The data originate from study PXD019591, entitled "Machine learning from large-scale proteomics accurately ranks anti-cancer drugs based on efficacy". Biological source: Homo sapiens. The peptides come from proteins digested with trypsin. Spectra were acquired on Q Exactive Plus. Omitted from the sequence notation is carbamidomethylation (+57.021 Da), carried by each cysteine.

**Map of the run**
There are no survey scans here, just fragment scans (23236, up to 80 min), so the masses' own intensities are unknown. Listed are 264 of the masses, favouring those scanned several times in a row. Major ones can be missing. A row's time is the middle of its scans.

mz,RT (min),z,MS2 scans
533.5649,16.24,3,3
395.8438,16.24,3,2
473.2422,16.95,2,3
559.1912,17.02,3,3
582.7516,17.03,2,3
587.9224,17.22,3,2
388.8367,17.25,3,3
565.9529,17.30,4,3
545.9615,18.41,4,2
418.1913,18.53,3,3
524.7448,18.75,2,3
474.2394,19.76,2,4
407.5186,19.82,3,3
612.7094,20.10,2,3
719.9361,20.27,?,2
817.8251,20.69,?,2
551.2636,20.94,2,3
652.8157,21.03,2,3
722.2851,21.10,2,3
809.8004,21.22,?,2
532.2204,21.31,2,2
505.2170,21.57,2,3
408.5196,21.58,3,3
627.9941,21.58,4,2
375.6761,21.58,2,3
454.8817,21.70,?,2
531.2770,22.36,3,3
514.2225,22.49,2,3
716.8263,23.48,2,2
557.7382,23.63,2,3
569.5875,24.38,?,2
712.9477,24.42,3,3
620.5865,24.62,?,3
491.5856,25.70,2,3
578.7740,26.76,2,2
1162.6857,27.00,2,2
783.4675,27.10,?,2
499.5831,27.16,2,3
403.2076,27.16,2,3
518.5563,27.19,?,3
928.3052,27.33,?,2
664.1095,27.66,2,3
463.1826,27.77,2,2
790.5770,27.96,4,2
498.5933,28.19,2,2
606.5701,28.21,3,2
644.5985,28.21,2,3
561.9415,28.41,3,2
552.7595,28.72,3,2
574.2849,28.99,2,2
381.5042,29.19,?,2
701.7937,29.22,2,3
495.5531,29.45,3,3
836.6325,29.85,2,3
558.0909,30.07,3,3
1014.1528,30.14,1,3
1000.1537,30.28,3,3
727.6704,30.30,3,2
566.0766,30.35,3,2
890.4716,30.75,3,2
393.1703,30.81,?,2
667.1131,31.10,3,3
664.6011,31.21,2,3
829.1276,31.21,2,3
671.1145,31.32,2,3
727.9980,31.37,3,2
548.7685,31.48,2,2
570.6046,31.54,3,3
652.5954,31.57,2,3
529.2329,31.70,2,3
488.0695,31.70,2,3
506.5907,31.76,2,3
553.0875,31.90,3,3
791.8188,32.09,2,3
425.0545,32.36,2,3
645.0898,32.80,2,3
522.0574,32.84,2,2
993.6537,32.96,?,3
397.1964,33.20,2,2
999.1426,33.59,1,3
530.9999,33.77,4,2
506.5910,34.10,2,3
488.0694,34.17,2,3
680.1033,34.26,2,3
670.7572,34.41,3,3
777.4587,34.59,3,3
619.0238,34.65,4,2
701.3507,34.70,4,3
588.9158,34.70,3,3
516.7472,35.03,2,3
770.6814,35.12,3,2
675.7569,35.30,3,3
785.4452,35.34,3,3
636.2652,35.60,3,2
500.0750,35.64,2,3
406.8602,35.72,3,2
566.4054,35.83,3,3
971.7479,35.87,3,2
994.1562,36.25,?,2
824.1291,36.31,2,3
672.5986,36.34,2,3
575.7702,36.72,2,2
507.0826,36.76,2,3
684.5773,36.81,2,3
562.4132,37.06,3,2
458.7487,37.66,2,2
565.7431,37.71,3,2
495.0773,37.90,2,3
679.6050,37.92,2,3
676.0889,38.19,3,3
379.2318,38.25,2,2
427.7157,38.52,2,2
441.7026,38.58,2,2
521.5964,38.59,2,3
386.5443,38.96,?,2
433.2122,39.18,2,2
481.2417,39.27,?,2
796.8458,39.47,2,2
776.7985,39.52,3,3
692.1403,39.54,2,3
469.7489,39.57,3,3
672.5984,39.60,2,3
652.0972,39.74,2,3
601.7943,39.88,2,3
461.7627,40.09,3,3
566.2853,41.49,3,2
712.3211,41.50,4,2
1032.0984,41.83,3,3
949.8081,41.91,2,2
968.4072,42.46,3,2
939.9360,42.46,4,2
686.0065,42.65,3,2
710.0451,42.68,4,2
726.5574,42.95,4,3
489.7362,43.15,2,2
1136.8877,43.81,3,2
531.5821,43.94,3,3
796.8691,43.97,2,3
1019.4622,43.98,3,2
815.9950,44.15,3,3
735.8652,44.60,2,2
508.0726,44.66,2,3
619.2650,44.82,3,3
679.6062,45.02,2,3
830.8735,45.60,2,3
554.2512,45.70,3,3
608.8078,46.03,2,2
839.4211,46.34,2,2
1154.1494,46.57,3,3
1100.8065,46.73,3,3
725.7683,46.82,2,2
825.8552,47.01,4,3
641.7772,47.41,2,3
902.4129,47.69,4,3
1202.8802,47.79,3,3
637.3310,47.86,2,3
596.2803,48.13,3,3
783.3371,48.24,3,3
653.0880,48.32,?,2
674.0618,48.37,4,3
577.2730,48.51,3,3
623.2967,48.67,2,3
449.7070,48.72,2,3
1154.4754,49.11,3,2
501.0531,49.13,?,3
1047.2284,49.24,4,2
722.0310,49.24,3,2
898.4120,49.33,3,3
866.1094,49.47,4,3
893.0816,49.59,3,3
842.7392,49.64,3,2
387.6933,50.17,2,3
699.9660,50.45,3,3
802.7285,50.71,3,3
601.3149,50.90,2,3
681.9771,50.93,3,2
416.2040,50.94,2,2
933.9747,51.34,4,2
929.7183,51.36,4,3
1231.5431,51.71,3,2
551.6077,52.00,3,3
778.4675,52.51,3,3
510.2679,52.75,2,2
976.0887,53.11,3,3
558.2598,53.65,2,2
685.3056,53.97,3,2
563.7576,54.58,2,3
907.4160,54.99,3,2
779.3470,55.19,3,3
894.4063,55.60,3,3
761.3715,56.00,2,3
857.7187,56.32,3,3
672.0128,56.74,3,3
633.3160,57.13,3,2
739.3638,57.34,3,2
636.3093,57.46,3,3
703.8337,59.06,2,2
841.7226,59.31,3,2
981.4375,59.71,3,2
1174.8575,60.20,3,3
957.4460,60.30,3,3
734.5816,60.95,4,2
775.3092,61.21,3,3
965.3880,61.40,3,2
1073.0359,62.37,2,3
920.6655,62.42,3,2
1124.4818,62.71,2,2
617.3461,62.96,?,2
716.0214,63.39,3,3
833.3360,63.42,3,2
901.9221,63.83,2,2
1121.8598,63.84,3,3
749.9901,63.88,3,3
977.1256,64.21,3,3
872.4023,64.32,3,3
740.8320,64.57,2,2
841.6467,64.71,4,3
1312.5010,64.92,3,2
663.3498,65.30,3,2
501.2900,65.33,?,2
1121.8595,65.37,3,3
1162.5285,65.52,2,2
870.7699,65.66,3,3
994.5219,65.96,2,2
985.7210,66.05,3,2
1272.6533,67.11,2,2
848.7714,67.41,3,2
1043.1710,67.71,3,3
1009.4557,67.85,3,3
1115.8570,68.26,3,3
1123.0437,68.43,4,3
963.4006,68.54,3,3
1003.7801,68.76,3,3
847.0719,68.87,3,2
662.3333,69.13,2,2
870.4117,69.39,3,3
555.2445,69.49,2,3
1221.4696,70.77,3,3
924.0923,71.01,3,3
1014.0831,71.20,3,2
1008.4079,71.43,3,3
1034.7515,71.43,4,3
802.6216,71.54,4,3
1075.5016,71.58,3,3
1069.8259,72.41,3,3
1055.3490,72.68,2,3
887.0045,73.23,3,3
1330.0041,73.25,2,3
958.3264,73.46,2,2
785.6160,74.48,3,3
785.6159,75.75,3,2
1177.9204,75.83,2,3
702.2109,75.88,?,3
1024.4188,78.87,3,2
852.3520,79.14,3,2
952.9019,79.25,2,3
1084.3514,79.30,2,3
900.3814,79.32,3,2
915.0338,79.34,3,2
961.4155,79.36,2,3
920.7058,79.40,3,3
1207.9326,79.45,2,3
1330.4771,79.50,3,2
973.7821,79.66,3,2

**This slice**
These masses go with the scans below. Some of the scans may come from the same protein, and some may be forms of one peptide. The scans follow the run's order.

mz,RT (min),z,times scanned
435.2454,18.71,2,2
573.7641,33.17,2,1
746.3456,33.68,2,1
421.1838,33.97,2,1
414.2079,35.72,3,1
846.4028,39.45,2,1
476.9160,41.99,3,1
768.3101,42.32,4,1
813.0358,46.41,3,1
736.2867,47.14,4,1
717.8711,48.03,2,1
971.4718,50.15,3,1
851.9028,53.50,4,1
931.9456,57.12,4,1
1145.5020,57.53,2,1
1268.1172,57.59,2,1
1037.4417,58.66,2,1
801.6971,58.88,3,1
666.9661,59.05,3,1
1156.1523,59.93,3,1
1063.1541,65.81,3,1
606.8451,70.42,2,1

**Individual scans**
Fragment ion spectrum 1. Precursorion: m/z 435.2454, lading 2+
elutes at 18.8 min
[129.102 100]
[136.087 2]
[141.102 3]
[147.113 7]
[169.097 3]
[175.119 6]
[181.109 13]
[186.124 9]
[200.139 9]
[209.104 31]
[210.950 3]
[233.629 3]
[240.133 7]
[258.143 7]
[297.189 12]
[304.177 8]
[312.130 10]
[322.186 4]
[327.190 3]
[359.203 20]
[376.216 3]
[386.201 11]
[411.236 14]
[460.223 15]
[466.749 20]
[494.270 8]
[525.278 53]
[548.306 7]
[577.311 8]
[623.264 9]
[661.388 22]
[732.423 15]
First choice: HAITATQK
How sure: confident
Ions assigned:
129.10  y1-H2O+
209.10  b2+
661.39  y6+
732.42  y7+
181.11  a2+
494.27  b5+
304.18  b3-H2O+
577.31  b6-H2O+
147.11  y1+
548.31  y5+
258.14  y2-NH3+
322.19  b3+
376.22  y3+

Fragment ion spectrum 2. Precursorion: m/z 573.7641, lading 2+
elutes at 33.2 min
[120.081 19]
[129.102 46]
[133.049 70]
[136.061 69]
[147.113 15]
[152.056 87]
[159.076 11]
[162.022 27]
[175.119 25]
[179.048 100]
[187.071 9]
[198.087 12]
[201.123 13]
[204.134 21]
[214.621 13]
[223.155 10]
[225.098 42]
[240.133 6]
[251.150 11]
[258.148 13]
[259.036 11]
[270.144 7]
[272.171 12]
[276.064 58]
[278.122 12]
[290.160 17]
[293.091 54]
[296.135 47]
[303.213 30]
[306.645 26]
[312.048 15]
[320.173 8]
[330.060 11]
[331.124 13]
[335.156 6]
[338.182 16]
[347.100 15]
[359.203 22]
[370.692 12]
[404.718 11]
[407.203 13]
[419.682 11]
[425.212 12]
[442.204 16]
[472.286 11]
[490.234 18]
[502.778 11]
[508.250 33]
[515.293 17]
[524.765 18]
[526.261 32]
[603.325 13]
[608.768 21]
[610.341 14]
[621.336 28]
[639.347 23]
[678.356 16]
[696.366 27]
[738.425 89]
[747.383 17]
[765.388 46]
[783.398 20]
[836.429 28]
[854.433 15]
First choice: HSLSTLGSANC
How sure: confident
Ions assigned:
179.05  y1+
276.06  y2-NH3+
293.09  y2+
765.39  b8-H2O+
225.10  b2+
508.25  b5-H2O+
526.26  b5+
836.43  b9-H2O+
621.34  b6-H2O+
696.37  b7+
639.35  b6+
783.40  b8+
678.36  b7-H2O+
338.18  b3+
347.10  y3-NH3+
854.43  b9+
407.20  b4-H2O+
425.21  b4+
320.17  b6++

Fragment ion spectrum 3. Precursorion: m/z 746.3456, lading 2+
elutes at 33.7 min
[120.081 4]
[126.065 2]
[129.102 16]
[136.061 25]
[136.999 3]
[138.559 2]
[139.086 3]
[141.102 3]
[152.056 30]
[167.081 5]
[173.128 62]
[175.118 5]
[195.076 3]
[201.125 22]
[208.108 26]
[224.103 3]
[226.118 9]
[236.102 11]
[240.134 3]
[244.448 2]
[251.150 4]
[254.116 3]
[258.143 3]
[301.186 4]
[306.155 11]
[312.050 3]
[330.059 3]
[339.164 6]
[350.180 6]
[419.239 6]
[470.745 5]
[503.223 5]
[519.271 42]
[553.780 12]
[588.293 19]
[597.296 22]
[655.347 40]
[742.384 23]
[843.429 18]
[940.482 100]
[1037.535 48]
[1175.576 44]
First choice: TVSS[Phospho]PPTSPRPGSAA
How sure: fairly confident
Other possibilities: TVS[Phospho]SPPTSPRPGSAA (doubtful)
The site of the modification is ambiguous.
Ions assigned, taking the likeliest candidate:
940.48  y10+
173.13  a2+
1037.54  y11+
519.27  y11++
655.35  y7+
742.38  y8+
201.13  b2+
597.30  y13-H3PO4++
843.43  y9+
553.78  y12-H3PO4++
470.75  y10++

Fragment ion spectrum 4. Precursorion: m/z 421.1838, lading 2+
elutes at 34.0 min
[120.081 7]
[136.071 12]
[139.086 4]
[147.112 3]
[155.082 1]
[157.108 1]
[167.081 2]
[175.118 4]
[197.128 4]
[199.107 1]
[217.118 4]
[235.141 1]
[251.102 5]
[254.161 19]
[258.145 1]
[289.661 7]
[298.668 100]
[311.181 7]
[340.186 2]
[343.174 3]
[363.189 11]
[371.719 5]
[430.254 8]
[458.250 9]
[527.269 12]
First choice: RPGFS[Phospho]PT
How sure: confident
Ions assigned:
254.16  b2+
527.27  b5-H3PO4+
458.25  b4+
430.25  a4+
120.08  immonium F
311.18  b3+
217.12  y2+
199.11  y2-H2O+

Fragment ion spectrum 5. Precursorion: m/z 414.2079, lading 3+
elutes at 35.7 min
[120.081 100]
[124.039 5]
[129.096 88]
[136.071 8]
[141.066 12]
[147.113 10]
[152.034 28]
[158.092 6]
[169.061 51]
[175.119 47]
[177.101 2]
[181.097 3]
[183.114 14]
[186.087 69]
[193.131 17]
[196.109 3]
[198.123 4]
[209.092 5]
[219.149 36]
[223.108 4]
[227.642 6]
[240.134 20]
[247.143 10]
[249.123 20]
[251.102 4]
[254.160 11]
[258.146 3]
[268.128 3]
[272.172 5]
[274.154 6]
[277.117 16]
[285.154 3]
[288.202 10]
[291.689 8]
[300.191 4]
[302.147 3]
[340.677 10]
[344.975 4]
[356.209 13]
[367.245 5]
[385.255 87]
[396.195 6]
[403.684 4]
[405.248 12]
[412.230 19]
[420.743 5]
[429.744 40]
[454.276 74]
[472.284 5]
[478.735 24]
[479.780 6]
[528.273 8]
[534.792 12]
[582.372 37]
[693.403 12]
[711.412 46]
First choice: GQVFEKS[Phospho]PLR
How sure: confident
Ions assigned:
120.08  immonium F
385.26  y3+
454.28  y4-H3PO4+
186.09  b2+
169.06  b2-NH3+
175.12  y1+
711.41  y6-H3PO4+
429.74  y7-H3PO4++
582.37  y5-H3PO4+
219.15  internal-VF-CO
478.74  y7++
240.13  internal-EK-H2O
249.12  internal-FE-CO
193.13  y3++
277.12  internal-FE
356.21  y6-H3PO4++
340.68  y5++
247.14  internal-VF
288.20  y2+
528.27  y8++
291.69  y5-H3PO4++
158.09  a2+
396.20  y6-H2O++
227.64  y4-H3PO4++
367.25  y3-H2O+
258.15  internal-EK
285.15  b3+
268.13  b3-NH3+

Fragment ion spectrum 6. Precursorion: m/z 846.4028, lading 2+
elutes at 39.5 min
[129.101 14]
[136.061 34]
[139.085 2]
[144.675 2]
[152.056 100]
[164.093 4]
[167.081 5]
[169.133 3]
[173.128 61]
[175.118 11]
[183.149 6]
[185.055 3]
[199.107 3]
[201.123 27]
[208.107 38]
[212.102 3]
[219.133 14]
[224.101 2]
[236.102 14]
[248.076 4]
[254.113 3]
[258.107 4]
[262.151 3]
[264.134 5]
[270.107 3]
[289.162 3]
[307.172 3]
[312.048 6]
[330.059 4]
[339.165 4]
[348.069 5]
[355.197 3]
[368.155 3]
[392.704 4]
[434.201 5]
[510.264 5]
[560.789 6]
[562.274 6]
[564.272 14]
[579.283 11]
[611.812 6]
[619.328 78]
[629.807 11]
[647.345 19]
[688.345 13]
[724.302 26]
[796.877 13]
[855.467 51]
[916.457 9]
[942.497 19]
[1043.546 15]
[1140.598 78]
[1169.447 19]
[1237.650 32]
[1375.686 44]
Against scan 3, the neutral mass is about 200.11 Da heavier. The peaks in common include scan 3's b2+. Shifted by that mass: that scan's y7+ to 855.47 (y9+ here), y8+ to 942.50 (y10+ here), y9+ to 1043.55 (y11+ here), y10+ to 1140.60 (y12+ here), y11+ to 1237.65 (y13+ here).
First choice: TVSS[Phospho]PPTSPRPGSAATV
How sure: tentative
Other possibilities: TVS[Phospho]SPPTSPRPGSAATV (doubtful); T[Phospho]VSSPPTSPRPGSAATV (doubtful)
The site of the modification is ambiguous.
Ions assigned, taking the likeliest candidate:
1140.60  y12+
619.33  y13++
173.13  a2+
855.47  y9+
1375.69  b15-H3PO4+
1237.65  y13+
201.12  b2+
942.50  y10+
1043.55  y11+
219.13  y2+
688.35  b15-H3PO4++
199.11  internal-PT

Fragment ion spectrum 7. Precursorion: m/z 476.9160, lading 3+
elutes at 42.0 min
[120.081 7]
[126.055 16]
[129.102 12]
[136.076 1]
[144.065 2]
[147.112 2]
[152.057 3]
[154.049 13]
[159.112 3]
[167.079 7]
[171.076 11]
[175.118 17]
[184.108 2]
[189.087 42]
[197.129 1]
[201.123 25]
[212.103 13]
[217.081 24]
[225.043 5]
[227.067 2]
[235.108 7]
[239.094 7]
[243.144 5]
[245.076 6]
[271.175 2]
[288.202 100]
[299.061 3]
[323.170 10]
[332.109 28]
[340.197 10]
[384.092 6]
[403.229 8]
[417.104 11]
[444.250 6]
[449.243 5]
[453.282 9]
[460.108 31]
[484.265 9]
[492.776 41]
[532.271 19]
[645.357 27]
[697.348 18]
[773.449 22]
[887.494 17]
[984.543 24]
First choice: SEDIPNKIEDLR
How sure: confident
Ions assigned:
288.20  y2+
189.09  a2+
492.78  y8++
332.11  b3+
645.36  y5+
217.08  b2+
984.54  y8+
773.45  y6+
532.27  y4+
697.35  internal-PNKIED
887.49  y7+
175.12  y1+
212.10  internal-PN
340.20  internal-PNK
484.27  y8-NH3++
453.28  internal-IPNK
403.23  y3+
245.08  internal-ED
444.25  y7++
243.14  internal-NK
184.11  internal-PN-CO
271.18  y2-NH3+
227.07  internal-ED-H2O

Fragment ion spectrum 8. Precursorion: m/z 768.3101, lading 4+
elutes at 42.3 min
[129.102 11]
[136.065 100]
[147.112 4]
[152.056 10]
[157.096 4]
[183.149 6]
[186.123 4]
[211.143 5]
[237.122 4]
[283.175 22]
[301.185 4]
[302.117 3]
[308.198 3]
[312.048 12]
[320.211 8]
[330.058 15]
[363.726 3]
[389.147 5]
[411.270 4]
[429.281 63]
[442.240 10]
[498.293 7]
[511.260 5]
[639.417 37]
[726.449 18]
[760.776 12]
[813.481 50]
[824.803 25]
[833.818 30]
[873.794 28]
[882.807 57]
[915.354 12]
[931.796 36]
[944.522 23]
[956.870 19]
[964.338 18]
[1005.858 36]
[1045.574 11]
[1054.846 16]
First choice: GRLDS[Phospho]SEMDHS[Phospho]ENEDYTMSSPLPGKK
How sure: doubtful
Other possibilities: GRLDS[Phospho]S[Phospho]EMDHSENEDYTMSSPLPGKK (doubtful); GRLDSS[Phospho]EMDHS[Phospho]ENEDYTMSSPLPGKK (doubtful)
The site of the modification is ambiguous.
Ions assigned, taking the likeliest candidate:
429.28  y4+
882.81  b15-H3PO4++
813.48  y8+
639.42  y6+
931.80  b15++
944.52  y9+
283.18  internal-PGK
726.45  y7+
964.34  b16-H3PO4++
1054.85  b17-H2O++
760.78  b13-H3PO4++
1045.57  y10+
129.10  y1-H2O+
442.24  b4+
320.21  y6++
183.15  internal-PL-CO
211.14  internal-PL
511.26  b5-H3PO4+
147.11  y1+
186.12  internal-GK
411.27  y4-H2O+
363.73  y7++
308.20  internal-PLP

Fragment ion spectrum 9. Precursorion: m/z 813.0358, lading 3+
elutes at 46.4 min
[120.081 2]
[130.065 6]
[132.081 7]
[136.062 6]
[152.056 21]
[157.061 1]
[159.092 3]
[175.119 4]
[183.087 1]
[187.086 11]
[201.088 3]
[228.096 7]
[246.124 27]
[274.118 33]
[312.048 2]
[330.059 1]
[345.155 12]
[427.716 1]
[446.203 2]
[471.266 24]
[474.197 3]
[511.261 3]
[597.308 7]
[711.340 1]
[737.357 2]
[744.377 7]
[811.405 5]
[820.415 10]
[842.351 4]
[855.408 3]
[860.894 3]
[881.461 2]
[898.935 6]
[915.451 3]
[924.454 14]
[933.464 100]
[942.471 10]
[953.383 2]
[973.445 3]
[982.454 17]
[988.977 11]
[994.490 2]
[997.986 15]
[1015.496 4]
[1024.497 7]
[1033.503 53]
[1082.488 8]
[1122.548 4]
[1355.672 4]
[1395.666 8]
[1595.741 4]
First choice: SWAEPEQRPEASVQFGS[Phospho]PQAR
How sure: fairly confident
Ions assigned:
933.46  y17-H3PO4++
1033.50  y19-H3PO4++
274.12  b2+
246.12  a2+
471.27  y4+
982.45  y17++
997.99  y18-H3PO4++
345.16  b3+
820.42  y15-H3PO4++
1082.49  y19++
744.38  y7-H3PO4+
597.31  y6-H3PO4+
1595.74  b14+
1355.67  y13-H3PO4+
842.35  y7+
175.12  y1+
474.20  b4+
159.09  immonium W
201.09  internal-AE
860.89  y15-NH3++
973.45  y17-H2O++
511.26  internal-PEQR
953.38  y8-NH3+
446.20  a4+
737.36  internal-PEQRPE
120.08  immonium F

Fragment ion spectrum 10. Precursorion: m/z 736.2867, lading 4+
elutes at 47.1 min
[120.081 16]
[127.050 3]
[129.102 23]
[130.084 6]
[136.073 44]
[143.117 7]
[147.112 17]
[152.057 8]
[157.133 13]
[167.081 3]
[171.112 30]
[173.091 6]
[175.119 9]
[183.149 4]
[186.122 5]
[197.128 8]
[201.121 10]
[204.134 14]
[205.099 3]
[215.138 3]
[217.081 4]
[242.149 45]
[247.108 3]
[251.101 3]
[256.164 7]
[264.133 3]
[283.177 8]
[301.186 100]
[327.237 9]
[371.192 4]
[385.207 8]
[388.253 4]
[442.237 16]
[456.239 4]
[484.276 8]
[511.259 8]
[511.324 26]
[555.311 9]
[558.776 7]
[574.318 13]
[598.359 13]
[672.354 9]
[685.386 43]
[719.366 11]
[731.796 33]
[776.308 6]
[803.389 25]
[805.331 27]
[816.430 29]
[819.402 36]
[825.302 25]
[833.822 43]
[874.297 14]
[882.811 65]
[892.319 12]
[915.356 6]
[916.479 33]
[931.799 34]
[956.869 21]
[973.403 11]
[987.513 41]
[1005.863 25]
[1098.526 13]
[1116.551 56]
First choice: GRLDS[Phospho]SEMDHS[Phospho]ENEDYTMSSPLPGK
How sure: leaning
Other possibilities: GRLDSS[Phospho]EMDHS[Phospho]ENEDYTMSSPLPGK (doubtful)
The site of the modification is ambiguous.
Ions assigned, taking the likeliest candidate:
301.19  y3+
882.81  b15-H3PO4++
136.07  immonium Y
685.39  y7+
931.80  b15++
816.43  y8+
511.32  y5+
825.30  b7+
129.10  y1-H2O+
147.11  y1+
442.24  b4+
874.30  b14++
204.13  y2+
598.36  y6+
973.40  b9-H3PO4+
511.26  b5-H3PO4+
385.21  internal-SSPL
283.18  y3-H2O+
256.16  y5++
130.08  y1-NH3+
186.12  y2-H2O+
217.08  internal-SE

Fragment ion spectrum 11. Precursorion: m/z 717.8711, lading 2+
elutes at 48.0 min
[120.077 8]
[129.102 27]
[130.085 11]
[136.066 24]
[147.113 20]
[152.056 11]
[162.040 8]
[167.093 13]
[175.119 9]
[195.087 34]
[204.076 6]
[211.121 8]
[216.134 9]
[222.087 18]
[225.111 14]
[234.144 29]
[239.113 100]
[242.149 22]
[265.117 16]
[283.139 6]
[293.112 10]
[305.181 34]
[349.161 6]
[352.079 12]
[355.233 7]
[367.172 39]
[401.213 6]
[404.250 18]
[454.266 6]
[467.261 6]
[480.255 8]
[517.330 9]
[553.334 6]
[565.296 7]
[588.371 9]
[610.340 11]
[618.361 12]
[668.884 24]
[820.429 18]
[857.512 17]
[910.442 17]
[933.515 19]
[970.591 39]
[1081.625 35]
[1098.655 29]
First choice: THQLS[Phospho]SLALVASK
How sure: tentative
Other possibilities: THQLSS[Phospho]LALVASK (tentative)
The site of the modification is ambiguous.
Ions assigned, taking the likeliest candidate:
239.11  b2+
367.17  b3+
970.59  y10-H3PO4+
305.18  y3+
1098.66  y11-H3PO4+
234.14  y2+
129.10  y1-H2O+
668.88  precursor-H3PO4++
242.15  internal-QL
147.11  y1+
933.52  b9-H3PO4+
404.25  y4+
820.43  b8-H3PO4+
857.51  y9-H3PO4+
618.36  y12-H3PO4++
130.09  y1-NH3+
216.13  y2-H2O+
588.37  y6+
517.33  y5+
480.26  b4+
211.12  a2+
355.23  internal-ALVA
467.26  b9-H3PO4++
349.16  b3-H2O+

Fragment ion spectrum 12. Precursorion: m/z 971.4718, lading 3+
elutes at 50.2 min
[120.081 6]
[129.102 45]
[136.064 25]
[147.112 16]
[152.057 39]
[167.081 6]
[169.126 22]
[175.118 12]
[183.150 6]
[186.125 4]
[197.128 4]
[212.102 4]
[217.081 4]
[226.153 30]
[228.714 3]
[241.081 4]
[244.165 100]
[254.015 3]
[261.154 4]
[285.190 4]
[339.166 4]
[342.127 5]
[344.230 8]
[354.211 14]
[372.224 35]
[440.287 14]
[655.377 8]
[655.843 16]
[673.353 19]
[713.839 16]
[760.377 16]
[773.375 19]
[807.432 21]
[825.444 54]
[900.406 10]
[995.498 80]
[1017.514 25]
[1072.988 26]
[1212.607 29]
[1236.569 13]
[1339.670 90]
First choice: KGSVPLSSS[Phospho]PPATHFPDETEITNPVPK
How sure: tentative
Other possibilities: KGSVPLS[Phospho]SSPPATHFPDETEITNPVPK (doubtful); KGSVPLSS[Phospho]SPPATHFPDETEITNPVPK (doubtful)
The site of the modification is ambiguous.
Ions assigned, taking the likeliest candidate:
244.17  y2+
1339.67  y12+
995.50  y18++
825.44  b9-H3PO4+
129.10  y1-H2O+
372.22  b4+
226.15  y2-H2O+
1072.99  b20++
147.11  y1+
713.84  b14++
440.29  y4+
354.21  b4-H2O+
344.23  a4+
655.38  y6+
120.08  immonium F
342.13  internal-PDE
186.13  b2+
197.13  internal-VP
212.10  internal-NP

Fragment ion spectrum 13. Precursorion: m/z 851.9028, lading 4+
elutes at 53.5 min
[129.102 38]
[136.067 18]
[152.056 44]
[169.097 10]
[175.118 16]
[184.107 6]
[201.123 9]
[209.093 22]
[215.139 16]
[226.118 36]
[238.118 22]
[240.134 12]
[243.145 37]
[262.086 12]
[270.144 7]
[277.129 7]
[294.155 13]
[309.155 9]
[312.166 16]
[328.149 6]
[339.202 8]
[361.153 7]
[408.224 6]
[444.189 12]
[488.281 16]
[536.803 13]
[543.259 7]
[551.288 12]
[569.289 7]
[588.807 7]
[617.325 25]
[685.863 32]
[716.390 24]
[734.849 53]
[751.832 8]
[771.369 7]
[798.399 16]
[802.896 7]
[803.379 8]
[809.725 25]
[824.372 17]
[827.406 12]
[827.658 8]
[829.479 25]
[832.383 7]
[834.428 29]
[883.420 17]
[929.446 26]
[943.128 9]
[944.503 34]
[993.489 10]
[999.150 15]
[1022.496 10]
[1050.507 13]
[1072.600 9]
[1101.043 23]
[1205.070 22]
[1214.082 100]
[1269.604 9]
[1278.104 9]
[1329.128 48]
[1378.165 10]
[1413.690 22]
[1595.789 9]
First choice: no confident match

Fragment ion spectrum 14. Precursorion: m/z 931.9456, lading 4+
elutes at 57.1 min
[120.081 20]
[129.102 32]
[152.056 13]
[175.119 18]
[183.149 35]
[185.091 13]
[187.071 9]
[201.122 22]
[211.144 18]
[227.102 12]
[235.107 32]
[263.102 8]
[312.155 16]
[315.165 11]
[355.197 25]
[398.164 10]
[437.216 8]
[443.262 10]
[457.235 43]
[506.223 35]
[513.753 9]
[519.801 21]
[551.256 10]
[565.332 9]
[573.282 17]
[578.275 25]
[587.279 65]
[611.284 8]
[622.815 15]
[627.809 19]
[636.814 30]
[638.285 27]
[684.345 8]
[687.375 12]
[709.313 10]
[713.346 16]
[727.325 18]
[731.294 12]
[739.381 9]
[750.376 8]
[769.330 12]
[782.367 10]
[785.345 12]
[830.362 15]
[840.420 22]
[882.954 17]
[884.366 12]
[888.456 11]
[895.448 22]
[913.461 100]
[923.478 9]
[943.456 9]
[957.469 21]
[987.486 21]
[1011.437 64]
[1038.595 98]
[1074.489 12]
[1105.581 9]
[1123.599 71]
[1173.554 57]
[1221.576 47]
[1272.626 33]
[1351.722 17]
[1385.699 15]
First choice: VGGTKPAGGDFGEVLNSAANASATTTEPLPEKTQES[Phospho]L
How sure: leaning
Other possibilities: VGGTKPAGGDFGEVLNSAANASATTTEPLPEKT[Phospho]QESL (doubtful)
The site of the modification is ambiguous.
Ions assigned, taking the likeliest candidate:
913.46  y8-H3PO4+
1123.60  y10-H3PO4+
587.28  b13++
1011.44  y8+
1173.55  b13+
1221.58  y10+
457.24  y8-H3PO4++
183.15  internal-PL-CO
506.22  y8++
1272.63  b14+
235.11  internal-DF-CO
129.10  a2+
636.81  b14++
355.20  internal-PEK
578.28  b13-H2O++
201.12  y2-H3PO4+
840.42  b10+
987.49  b11+
957.47  b21++
120.08  immonium F
627.81  b14-H2O++
211.14  internal-PL
713.35  internal-PEKTQE
1385.70  b15+
227.10  internal-EP
785.35  y6+
315.17  b4+
443.26  b5+
398.16  internal-PAGGD
513.75  b12-H2O++
187.07  internal-GE
565.33  internal-PLPEK
611.28  y10++
684.35  b15-H2O++
750.38  b16++
263.10  internal-DF

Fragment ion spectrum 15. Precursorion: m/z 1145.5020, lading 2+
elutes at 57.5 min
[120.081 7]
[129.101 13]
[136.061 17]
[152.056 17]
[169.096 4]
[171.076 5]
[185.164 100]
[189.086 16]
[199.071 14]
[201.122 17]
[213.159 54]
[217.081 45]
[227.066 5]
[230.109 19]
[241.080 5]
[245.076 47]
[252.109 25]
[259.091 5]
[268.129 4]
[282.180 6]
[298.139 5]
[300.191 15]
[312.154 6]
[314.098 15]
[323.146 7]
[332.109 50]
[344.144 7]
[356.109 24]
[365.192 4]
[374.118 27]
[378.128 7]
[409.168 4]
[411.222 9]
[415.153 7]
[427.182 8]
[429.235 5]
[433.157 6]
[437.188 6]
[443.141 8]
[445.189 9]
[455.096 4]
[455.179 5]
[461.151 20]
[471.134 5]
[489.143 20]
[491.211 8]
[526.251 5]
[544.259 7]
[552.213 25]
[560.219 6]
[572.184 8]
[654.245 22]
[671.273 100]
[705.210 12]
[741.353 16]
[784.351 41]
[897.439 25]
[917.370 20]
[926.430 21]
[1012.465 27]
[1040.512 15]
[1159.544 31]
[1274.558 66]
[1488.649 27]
First choice: VLSEDEEDVDFDIIHNANDT
How sure: confident
Ions assigned:
185.16  a2+
671.27  y6+
1274.56  y11+
213.16  b2+
332.11  y3-NH3+
245.08  internal-ED
217.08  y2-H2O+
784.35  y7+
1159.54  y10+
1488.65  y13+
374.12  internal-EDE
1012.47  y9+
252.11  internal-HN
897.44  y8+
356.11  internal-EDE-H2O
654.25  y6-NH3+
461.15  internal-SEDE
489.14  internal-DEED
917.37  b8+
201.12  internal-LS
300.19  b3+
411.22  b4-H2O+
445.19  internal-LSED
491.21  internal-DFDI
378.13  internal-DFD
415.15  internal-NAND
323.15  internal-HNA
544.26  b5+
344.14  internal-EDV
120.08  immonium F
437.19  internal-HNAN
282.18  b3-H2O+
227.07  internal-ED-H2O
241.08  internal-EE-H2O
526.25  b5-H2O+
429.24  b4+
259.09  internal-EE
365.19  internal-IHN

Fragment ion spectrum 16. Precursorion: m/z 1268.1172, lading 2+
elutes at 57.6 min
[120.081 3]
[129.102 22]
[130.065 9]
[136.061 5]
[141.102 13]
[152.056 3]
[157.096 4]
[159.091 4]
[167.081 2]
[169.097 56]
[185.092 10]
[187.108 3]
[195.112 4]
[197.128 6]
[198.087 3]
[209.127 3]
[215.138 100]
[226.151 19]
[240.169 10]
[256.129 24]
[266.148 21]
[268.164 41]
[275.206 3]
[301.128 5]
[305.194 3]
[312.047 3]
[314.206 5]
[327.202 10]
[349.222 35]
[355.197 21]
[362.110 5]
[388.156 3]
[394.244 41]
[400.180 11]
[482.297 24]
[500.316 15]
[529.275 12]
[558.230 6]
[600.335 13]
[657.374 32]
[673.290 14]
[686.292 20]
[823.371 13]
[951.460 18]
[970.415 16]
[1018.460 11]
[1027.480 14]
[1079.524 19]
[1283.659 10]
First choice: KPPAPPS[Phospho]PVQSQSPSTNWSPAVPV
How sure: fairly confident
Ions assigned:
215.14  y2+
169.10  internal-PA
394.24  b4+
268.16  internal-PAV
657.37  b7-H3PO4+
256.13  internal-SPA
482.30  y5+
355.20  internal-SPAV
266.15  internal-PPA
686.29  internal-PPS[Phospho]PVQ
1079.52  b10+
226.15  b2+
951.46  b9+
1027.48  b19++
673.29  internal-PSTNWS
141.10  internal-PA-CO
1018.46  b19-H2O++
400.18  internal-SQSP
185.09  internal-SP
1283.66  b13-H3PO4+
558.23  internal-PPS[Phospho]PV
197.13  y2-H2O+
314.21  y3+
301.13  internal-NW
362.11  internal-PPS[Phospho]
159.09  immonium W
195.11  internal-PP
157.10  internal-SP-CO
305.19  b3-H2O+
209.13  b2-NH3+
167.08  internal-SP-H2O

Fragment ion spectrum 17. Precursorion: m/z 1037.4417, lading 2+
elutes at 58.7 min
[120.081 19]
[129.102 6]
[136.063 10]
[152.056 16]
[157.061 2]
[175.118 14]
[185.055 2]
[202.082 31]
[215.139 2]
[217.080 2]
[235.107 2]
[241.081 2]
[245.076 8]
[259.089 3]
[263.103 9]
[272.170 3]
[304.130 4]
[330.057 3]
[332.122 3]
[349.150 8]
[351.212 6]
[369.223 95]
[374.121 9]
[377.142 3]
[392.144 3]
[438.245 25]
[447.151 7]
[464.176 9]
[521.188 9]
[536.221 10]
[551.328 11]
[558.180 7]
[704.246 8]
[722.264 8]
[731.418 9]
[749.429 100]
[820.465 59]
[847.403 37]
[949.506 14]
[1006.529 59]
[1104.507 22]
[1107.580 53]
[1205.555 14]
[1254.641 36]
First choice: SNFDEEFTGEAPTLS[Phospho]PPR
How sure: confident
Ions assigned:
749.43  y7-H3PO4+
369.22  y3+
1006.53  y10-H3PO4+
820.47  y8-H3PO4+
1107.58  y11-H3PO4+
847.40  y7+
1254.64  y12-H3PO4+
202.08  b2+
438.25  y4-H3PO4+
1104.51  y10+
120.08  immonium F
1205.56  y11+
949.51  y9-H3PO4+
175.12  y1+
551.33  y5-H3PO4+
536.22  y4+
263.10  internal-FD
464.18  b4+
374.12  internal-DEE
521.19  internal-FDEE
722.26  b6+
349.15  b3+
245.08  internal-DE
704.25  b6-H2O+
447.15  b4-NH3+
351.21  y3-H2O+
392.14  internal-FDE
377.14  internal-NFD
259.09  internal-EE
272.17  y2+
332.12  b3-NH3+
235.11  internal-FD-CO
241.08  internal-EE-H2O
215.14  internal-TL
185.06  b2-NH3+
217.08  internal-DE-CO

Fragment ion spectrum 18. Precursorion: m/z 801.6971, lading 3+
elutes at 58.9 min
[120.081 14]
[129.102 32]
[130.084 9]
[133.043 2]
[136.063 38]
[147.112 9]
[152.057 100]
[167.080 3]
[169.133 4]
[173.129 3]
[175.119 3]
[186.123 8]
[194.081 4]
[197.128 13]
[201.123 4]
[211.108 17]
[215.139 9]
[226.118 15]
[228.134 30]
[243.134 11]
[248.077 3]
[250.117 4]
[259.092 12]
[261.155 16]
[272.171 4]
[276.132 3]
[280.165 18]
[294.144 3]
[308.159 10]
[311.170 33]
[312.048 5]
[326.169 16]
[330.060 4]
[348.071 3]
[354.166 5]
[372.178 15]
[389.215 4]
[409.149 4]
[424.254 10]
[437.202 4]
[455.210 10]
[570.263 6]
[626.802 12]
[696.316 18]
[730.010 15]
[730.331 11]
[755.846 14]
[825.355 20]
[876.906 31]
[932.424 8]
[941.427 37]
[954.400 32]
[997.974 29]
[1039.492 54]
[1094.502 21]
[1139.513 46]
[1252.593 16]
First choice: VQT[Phospho]LEELEELGKEECFQNK
How sure: confident
Ions assigned:
1039.49  y17-H3PO4++
1139.51  y9+
941.43  y15++
311.17  b3-H3PO4+
954.40  y7+
129.10  y1-H2O+
876.91  y14++
228.13  b2+
997.97  y16++
825.36  y6+
696.32  y5+
211.11  b2-NH3+
261.16  y2+
1252.59  y10+
372.18  internal-LEE
120.08  immonium F
755.85  y12++
259.09  internal-EE
626.80  y10++
243.13  internal-LE
424.25  b4-H3PO4+
147.11  y1+
130.08  y1-NH3+
215.14  internal-LE-CO
932.42  y15-H2O++
186.12  internal-GK
570.26  y9++
354.17  internal-LEE-H2O
409.15  b3+
389.22  y3+
276.13  internal-FQ
133.04  immonium C(cam)

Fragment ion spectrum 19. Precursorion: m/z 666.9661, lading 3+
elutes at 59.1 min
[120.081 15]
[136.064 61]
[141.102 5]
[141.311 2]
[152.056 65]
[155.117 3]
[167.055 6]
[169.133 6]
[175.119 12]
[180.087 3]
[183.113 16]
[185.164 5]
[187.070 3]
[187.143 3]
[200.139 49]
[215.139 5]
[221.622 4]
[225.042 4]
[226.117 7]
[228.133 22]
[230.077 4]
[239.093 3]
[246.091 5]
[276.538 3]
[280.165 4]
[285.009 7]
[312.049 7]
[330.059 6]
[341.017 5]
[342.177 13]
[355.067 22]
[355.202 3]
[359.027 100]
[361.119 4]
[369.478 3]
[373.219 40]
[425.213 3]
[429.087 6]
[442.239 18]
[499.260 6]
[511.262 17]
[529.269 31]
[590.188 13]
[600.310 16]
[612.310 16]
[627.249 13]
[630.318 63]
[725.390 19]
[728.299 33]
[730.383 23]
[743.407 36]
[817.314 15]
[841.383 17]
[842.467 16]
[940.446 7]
First choice: NINMDNDLEVLTSS[Phospho]PTR
How sure: confident
Ions assigned:
630.32  y6-H3PO4+
200.14  a2+
373.22  y3+
743.41  y7-H3PO4+
728.30  y6+
529.27  y5-H3PO4+
228.13  b2+
442.24  y4-H3PO4+
841.38  y7+
842.47  y8-H3PO4+
600.31  y11-H3PO4++
817.31  b7+
627.25  y5+
342.18  b3+
175.12  y1+
940.45  y8+
215.14  internal-LT
246.09  internal-NM
230.08  internal-DN
221.62  y4-H3PO4++
361.12  internal-NMD
187.14  internal-LT-CO

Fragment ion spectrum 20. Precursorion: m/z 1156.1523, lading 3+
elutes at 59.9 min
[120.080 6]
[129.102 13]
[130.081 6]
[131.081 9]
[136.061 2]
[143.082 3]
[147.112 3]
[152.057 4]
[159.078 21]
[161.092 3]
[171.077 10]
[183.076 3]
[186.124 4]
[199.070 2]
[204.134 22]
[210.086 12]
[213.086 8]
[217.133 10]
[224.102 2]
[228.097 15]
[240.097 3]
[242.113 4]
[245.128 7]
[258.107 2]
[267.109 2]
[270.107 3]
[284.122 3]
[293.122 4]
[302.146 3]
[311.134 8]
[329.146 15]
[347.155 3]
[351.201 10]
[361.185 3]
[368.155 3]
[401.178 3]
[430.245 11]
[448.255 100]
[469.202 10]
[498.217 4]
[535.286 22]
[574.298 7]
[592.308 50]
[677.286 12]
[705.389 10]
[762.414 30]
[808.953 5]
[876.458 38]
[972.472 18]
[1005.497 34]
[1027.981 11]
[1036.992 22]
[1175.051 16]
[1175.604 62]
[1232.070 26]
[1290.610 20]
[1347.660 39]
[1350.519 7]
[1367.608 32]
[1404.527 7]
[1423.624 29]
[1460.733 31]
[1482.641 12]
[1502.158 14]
First choice: ASSTGTES[Phospho]SDDFEERDPDLGDGLENGLGSPFGK
How sure: doubtful
Other possibilities: ASSTGTESS[Phospho]DDFEERDPDLGDGLENGLGSPFGK (doubtful); ASSTGT[Phospho]ESSDDFEERDPDLGDGLENGLGSPFGK (doubtful)
The site of the modification is ambiguous.
Ions assigned, taking the likeliest candidate:
448.26  y4+
1175.60  y12+
592.31  y6+
1347.66  y14+
876.46  y9+
1005.50  y10+
1460.73  y15+
762.41  y8+
535.29  y5+
204.13  y2+
1036.99  y20++
159.08  b2+
972.47  y19++
1175.05  y22++
228.10  b3-H2O+
329.15  b4-H2O+
129.10  y1-H2O+
1027.98  y20-H2O++
430.25  y4-H2O+
351.20  y3+
217.13  internal-PF-CO
705.39  y7+
131.08  a2+
213.09  internal-DP
574.30  y6-H2O+
245.13  internal-PF
120.08  immonium F
498.22  internal-PDLGD
186.12  y2-H2O+
242.11  internal-GSP
147.11  y1+
302.15  internal-PFG
347.16  b4+
401.18  internal-ERD
224.10  internal-GSP-H2O

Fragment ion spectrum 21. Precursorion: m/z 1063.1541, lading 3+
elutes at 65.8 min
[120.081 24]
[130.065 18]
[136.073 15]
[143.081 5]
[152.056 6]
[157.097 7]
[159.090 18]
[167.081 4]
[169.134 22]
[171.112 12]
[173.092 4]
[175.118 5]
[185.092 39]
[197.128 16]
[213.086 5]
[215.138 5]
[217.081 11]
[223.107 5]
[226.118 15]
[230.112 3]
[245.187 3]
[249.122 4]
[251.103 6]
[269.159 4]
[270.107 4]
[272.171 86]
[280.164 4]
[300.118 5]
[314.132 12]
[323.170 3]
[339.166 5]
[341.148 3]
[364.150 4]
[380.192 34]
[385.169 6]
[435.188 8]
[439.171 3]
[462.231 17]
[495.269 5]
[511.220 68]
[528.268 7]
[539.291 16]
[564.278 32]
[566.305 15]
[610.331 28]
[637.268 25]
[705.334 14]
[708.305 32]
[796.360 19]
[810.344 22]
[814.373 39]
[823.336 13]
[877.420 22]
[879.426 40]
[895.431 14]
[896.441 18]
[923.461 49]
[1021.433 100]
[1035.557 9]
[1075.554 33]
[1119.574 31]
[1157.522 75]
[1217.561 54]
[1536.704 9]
First choice: SYPSPGPQPPGPSWTATFDPVPTDAPTS[Phospho]PR
How sure: fairly confident
Ions assigned:
1021.43  y9+
272.17  y2+
511.22  y9++
1217.56  y11+
923.46  y9-H3PO4+
814.37  b8+
185.09  internal-PS
380.19  internal-PGPQ
708.31  y6+
564.28  internal-PSPGPQ
1119.57  y11-H3PO4+
610.33  y6-H3PO4+
637.27  y5+
120.08  immonium F
169.13  internal-PV-CO
796.36  b8-H2O+
159.09  immonium W
462.23  y9-H3PO4++
197.13  internal-PV
539.29  y5-H3PO4+
226.12  internal-PQ
136.07  immonium Y
823.34  y7+
314.13  internal-PTD
217.08  internal-TD
1536.70  b15+
435.19  b4+
157.10  internal-PS-CO
251.10  b2+
385.17  internal-PTDA
175.12  y1+
223.11  a2+
213.09  internal-DP
339.17  internal-PSPG
364.15  internal-TFD
167.08  internal-PS-H2O
249.12  internal-TF
173.09  internal-TA
323.17  internal-PQP
439.17  y3+

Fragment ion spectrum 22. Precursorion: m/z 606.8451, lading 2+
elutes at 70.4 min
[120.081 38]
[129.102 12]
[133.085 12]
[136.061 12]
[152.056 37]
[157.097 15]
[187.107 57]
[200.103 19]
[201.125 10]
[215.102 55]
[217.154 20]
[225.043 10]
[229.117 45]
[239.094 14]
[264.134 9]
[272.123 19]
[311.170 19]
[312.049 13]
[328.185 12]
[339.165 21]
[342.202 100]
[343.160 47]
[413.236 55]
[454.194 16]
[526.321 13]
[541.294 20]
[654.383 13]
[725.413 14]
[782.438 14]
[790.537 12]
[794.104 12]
First choice: LDLLAQAGVDVV
How sure: confident
Ions assigned:
342.20  b3+
413.24  y4-H2O+
343.16  internal-AGVD
229.12  b2+
217.15  y2+
541.29  y6-H2O+
272.12  internal-GVD
725.41  b7+
782.44  b8+
654.38  b6+
526.32  b5+
201.13  a2+

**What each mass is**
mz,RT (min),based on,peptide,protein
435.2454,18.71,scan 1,HAITATQK,GAPDH
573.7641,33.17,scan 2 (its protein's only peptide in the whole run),HSLSTLGSANC,HSPA14 (rests on one peptide)
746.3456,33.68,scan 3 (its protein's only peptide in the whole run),TVSS[Phospho]PPTSPRPGSAA (site uncertain),SRP72 (rests on one peptide)
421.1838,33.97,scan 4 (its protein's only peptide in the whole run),RPGFS[Phospho]PT,GTF3C2 (or a close relative) (rests on one peptide)
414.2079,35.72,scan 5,GQVFEKS[Phospho]PLR,RPL18A
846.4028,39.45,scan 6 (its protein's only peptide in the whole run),TVSS[Phospho]PPTSPRPGSAATV (site uncertain),SRP72 (rests on one peptide)
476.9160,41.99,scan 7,SEDIPNKIEDLR,GAPVD1
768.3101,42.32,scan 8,GRLDS[Phospho]SEMDHS[Phospho]ENEDYTMSSPLPGKK (site uncertain),PDS5B
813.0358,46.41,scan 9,SWAEPEQRPEASVQFGS[Phospho]PQAR,C16orf54
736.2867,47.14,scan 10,GRLDS[Phospho]SEMDHS[Phospho]ENEDYTMSSPLPGK (site uncertain),PDS5B
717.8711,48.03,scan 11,THQLS[Phospho]SLALVASK (site uncertain),GMIP
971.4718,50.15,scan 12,KGSVPLSSS[Phospho]PPATHFPDETEITNPVPK (site uncertain),TOP2A
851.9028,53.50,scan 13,unknown,-
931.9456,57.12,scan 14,VGGTKPAGGDFGEVLNSAANASATTTEPLPEKTQES[Phospho]L (site uncertain),TPD52
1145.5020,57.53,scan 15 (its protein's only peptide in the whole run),VLSEDEEDVDFDIIHNANDT,FLNB (rests on one peptide)
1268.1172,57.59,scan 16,KPPAPPS[Phospho]PVQSQSPSTNWSPAVPV,SRRM1
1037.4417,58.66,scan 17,SNFDEEFTGEAPTLS[Phospho]PPR,PKN1
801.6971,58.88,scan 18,VQT[Phospho]LEELEELGKEECFQNK,UTP14A
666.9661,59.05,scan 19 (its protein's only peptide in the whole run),NINMDNDLEVLTSS[Phospho]PTR,USP16 (rests on one peptide)
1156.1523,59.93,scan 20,ASSTGTES[Phospho]SDDFEERDPDLGDGLENGLGSPFGK (site uncertain),GMIP
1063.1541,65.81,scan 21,SYPSPGPQPPGPSWTATFDPVPTDAPTS[Phospho]PR,PPP6R1
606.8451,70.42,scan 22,LDLLAQAGVDVV,IMPDH2

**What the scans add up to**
- Scans 3 and 6: 2 peptides of Signal recognition particle subunit SRP72 (SRP72, O76094). These scans cover residues 618-634 of its 671 residues.
- Scans 8 and 10: 2 peptides of Sister chromatid cohesion protein PDS5 homolog B (PDS5B, Q9NTI5). These scans cover residues 1172-1197 of its 1447 residues.
- Scans 11 and 20: 2 peptides of GEM-interacting protein (GMIP, Q9P107). These scans cover residues 452-484 and 881-893 of its 970 residues.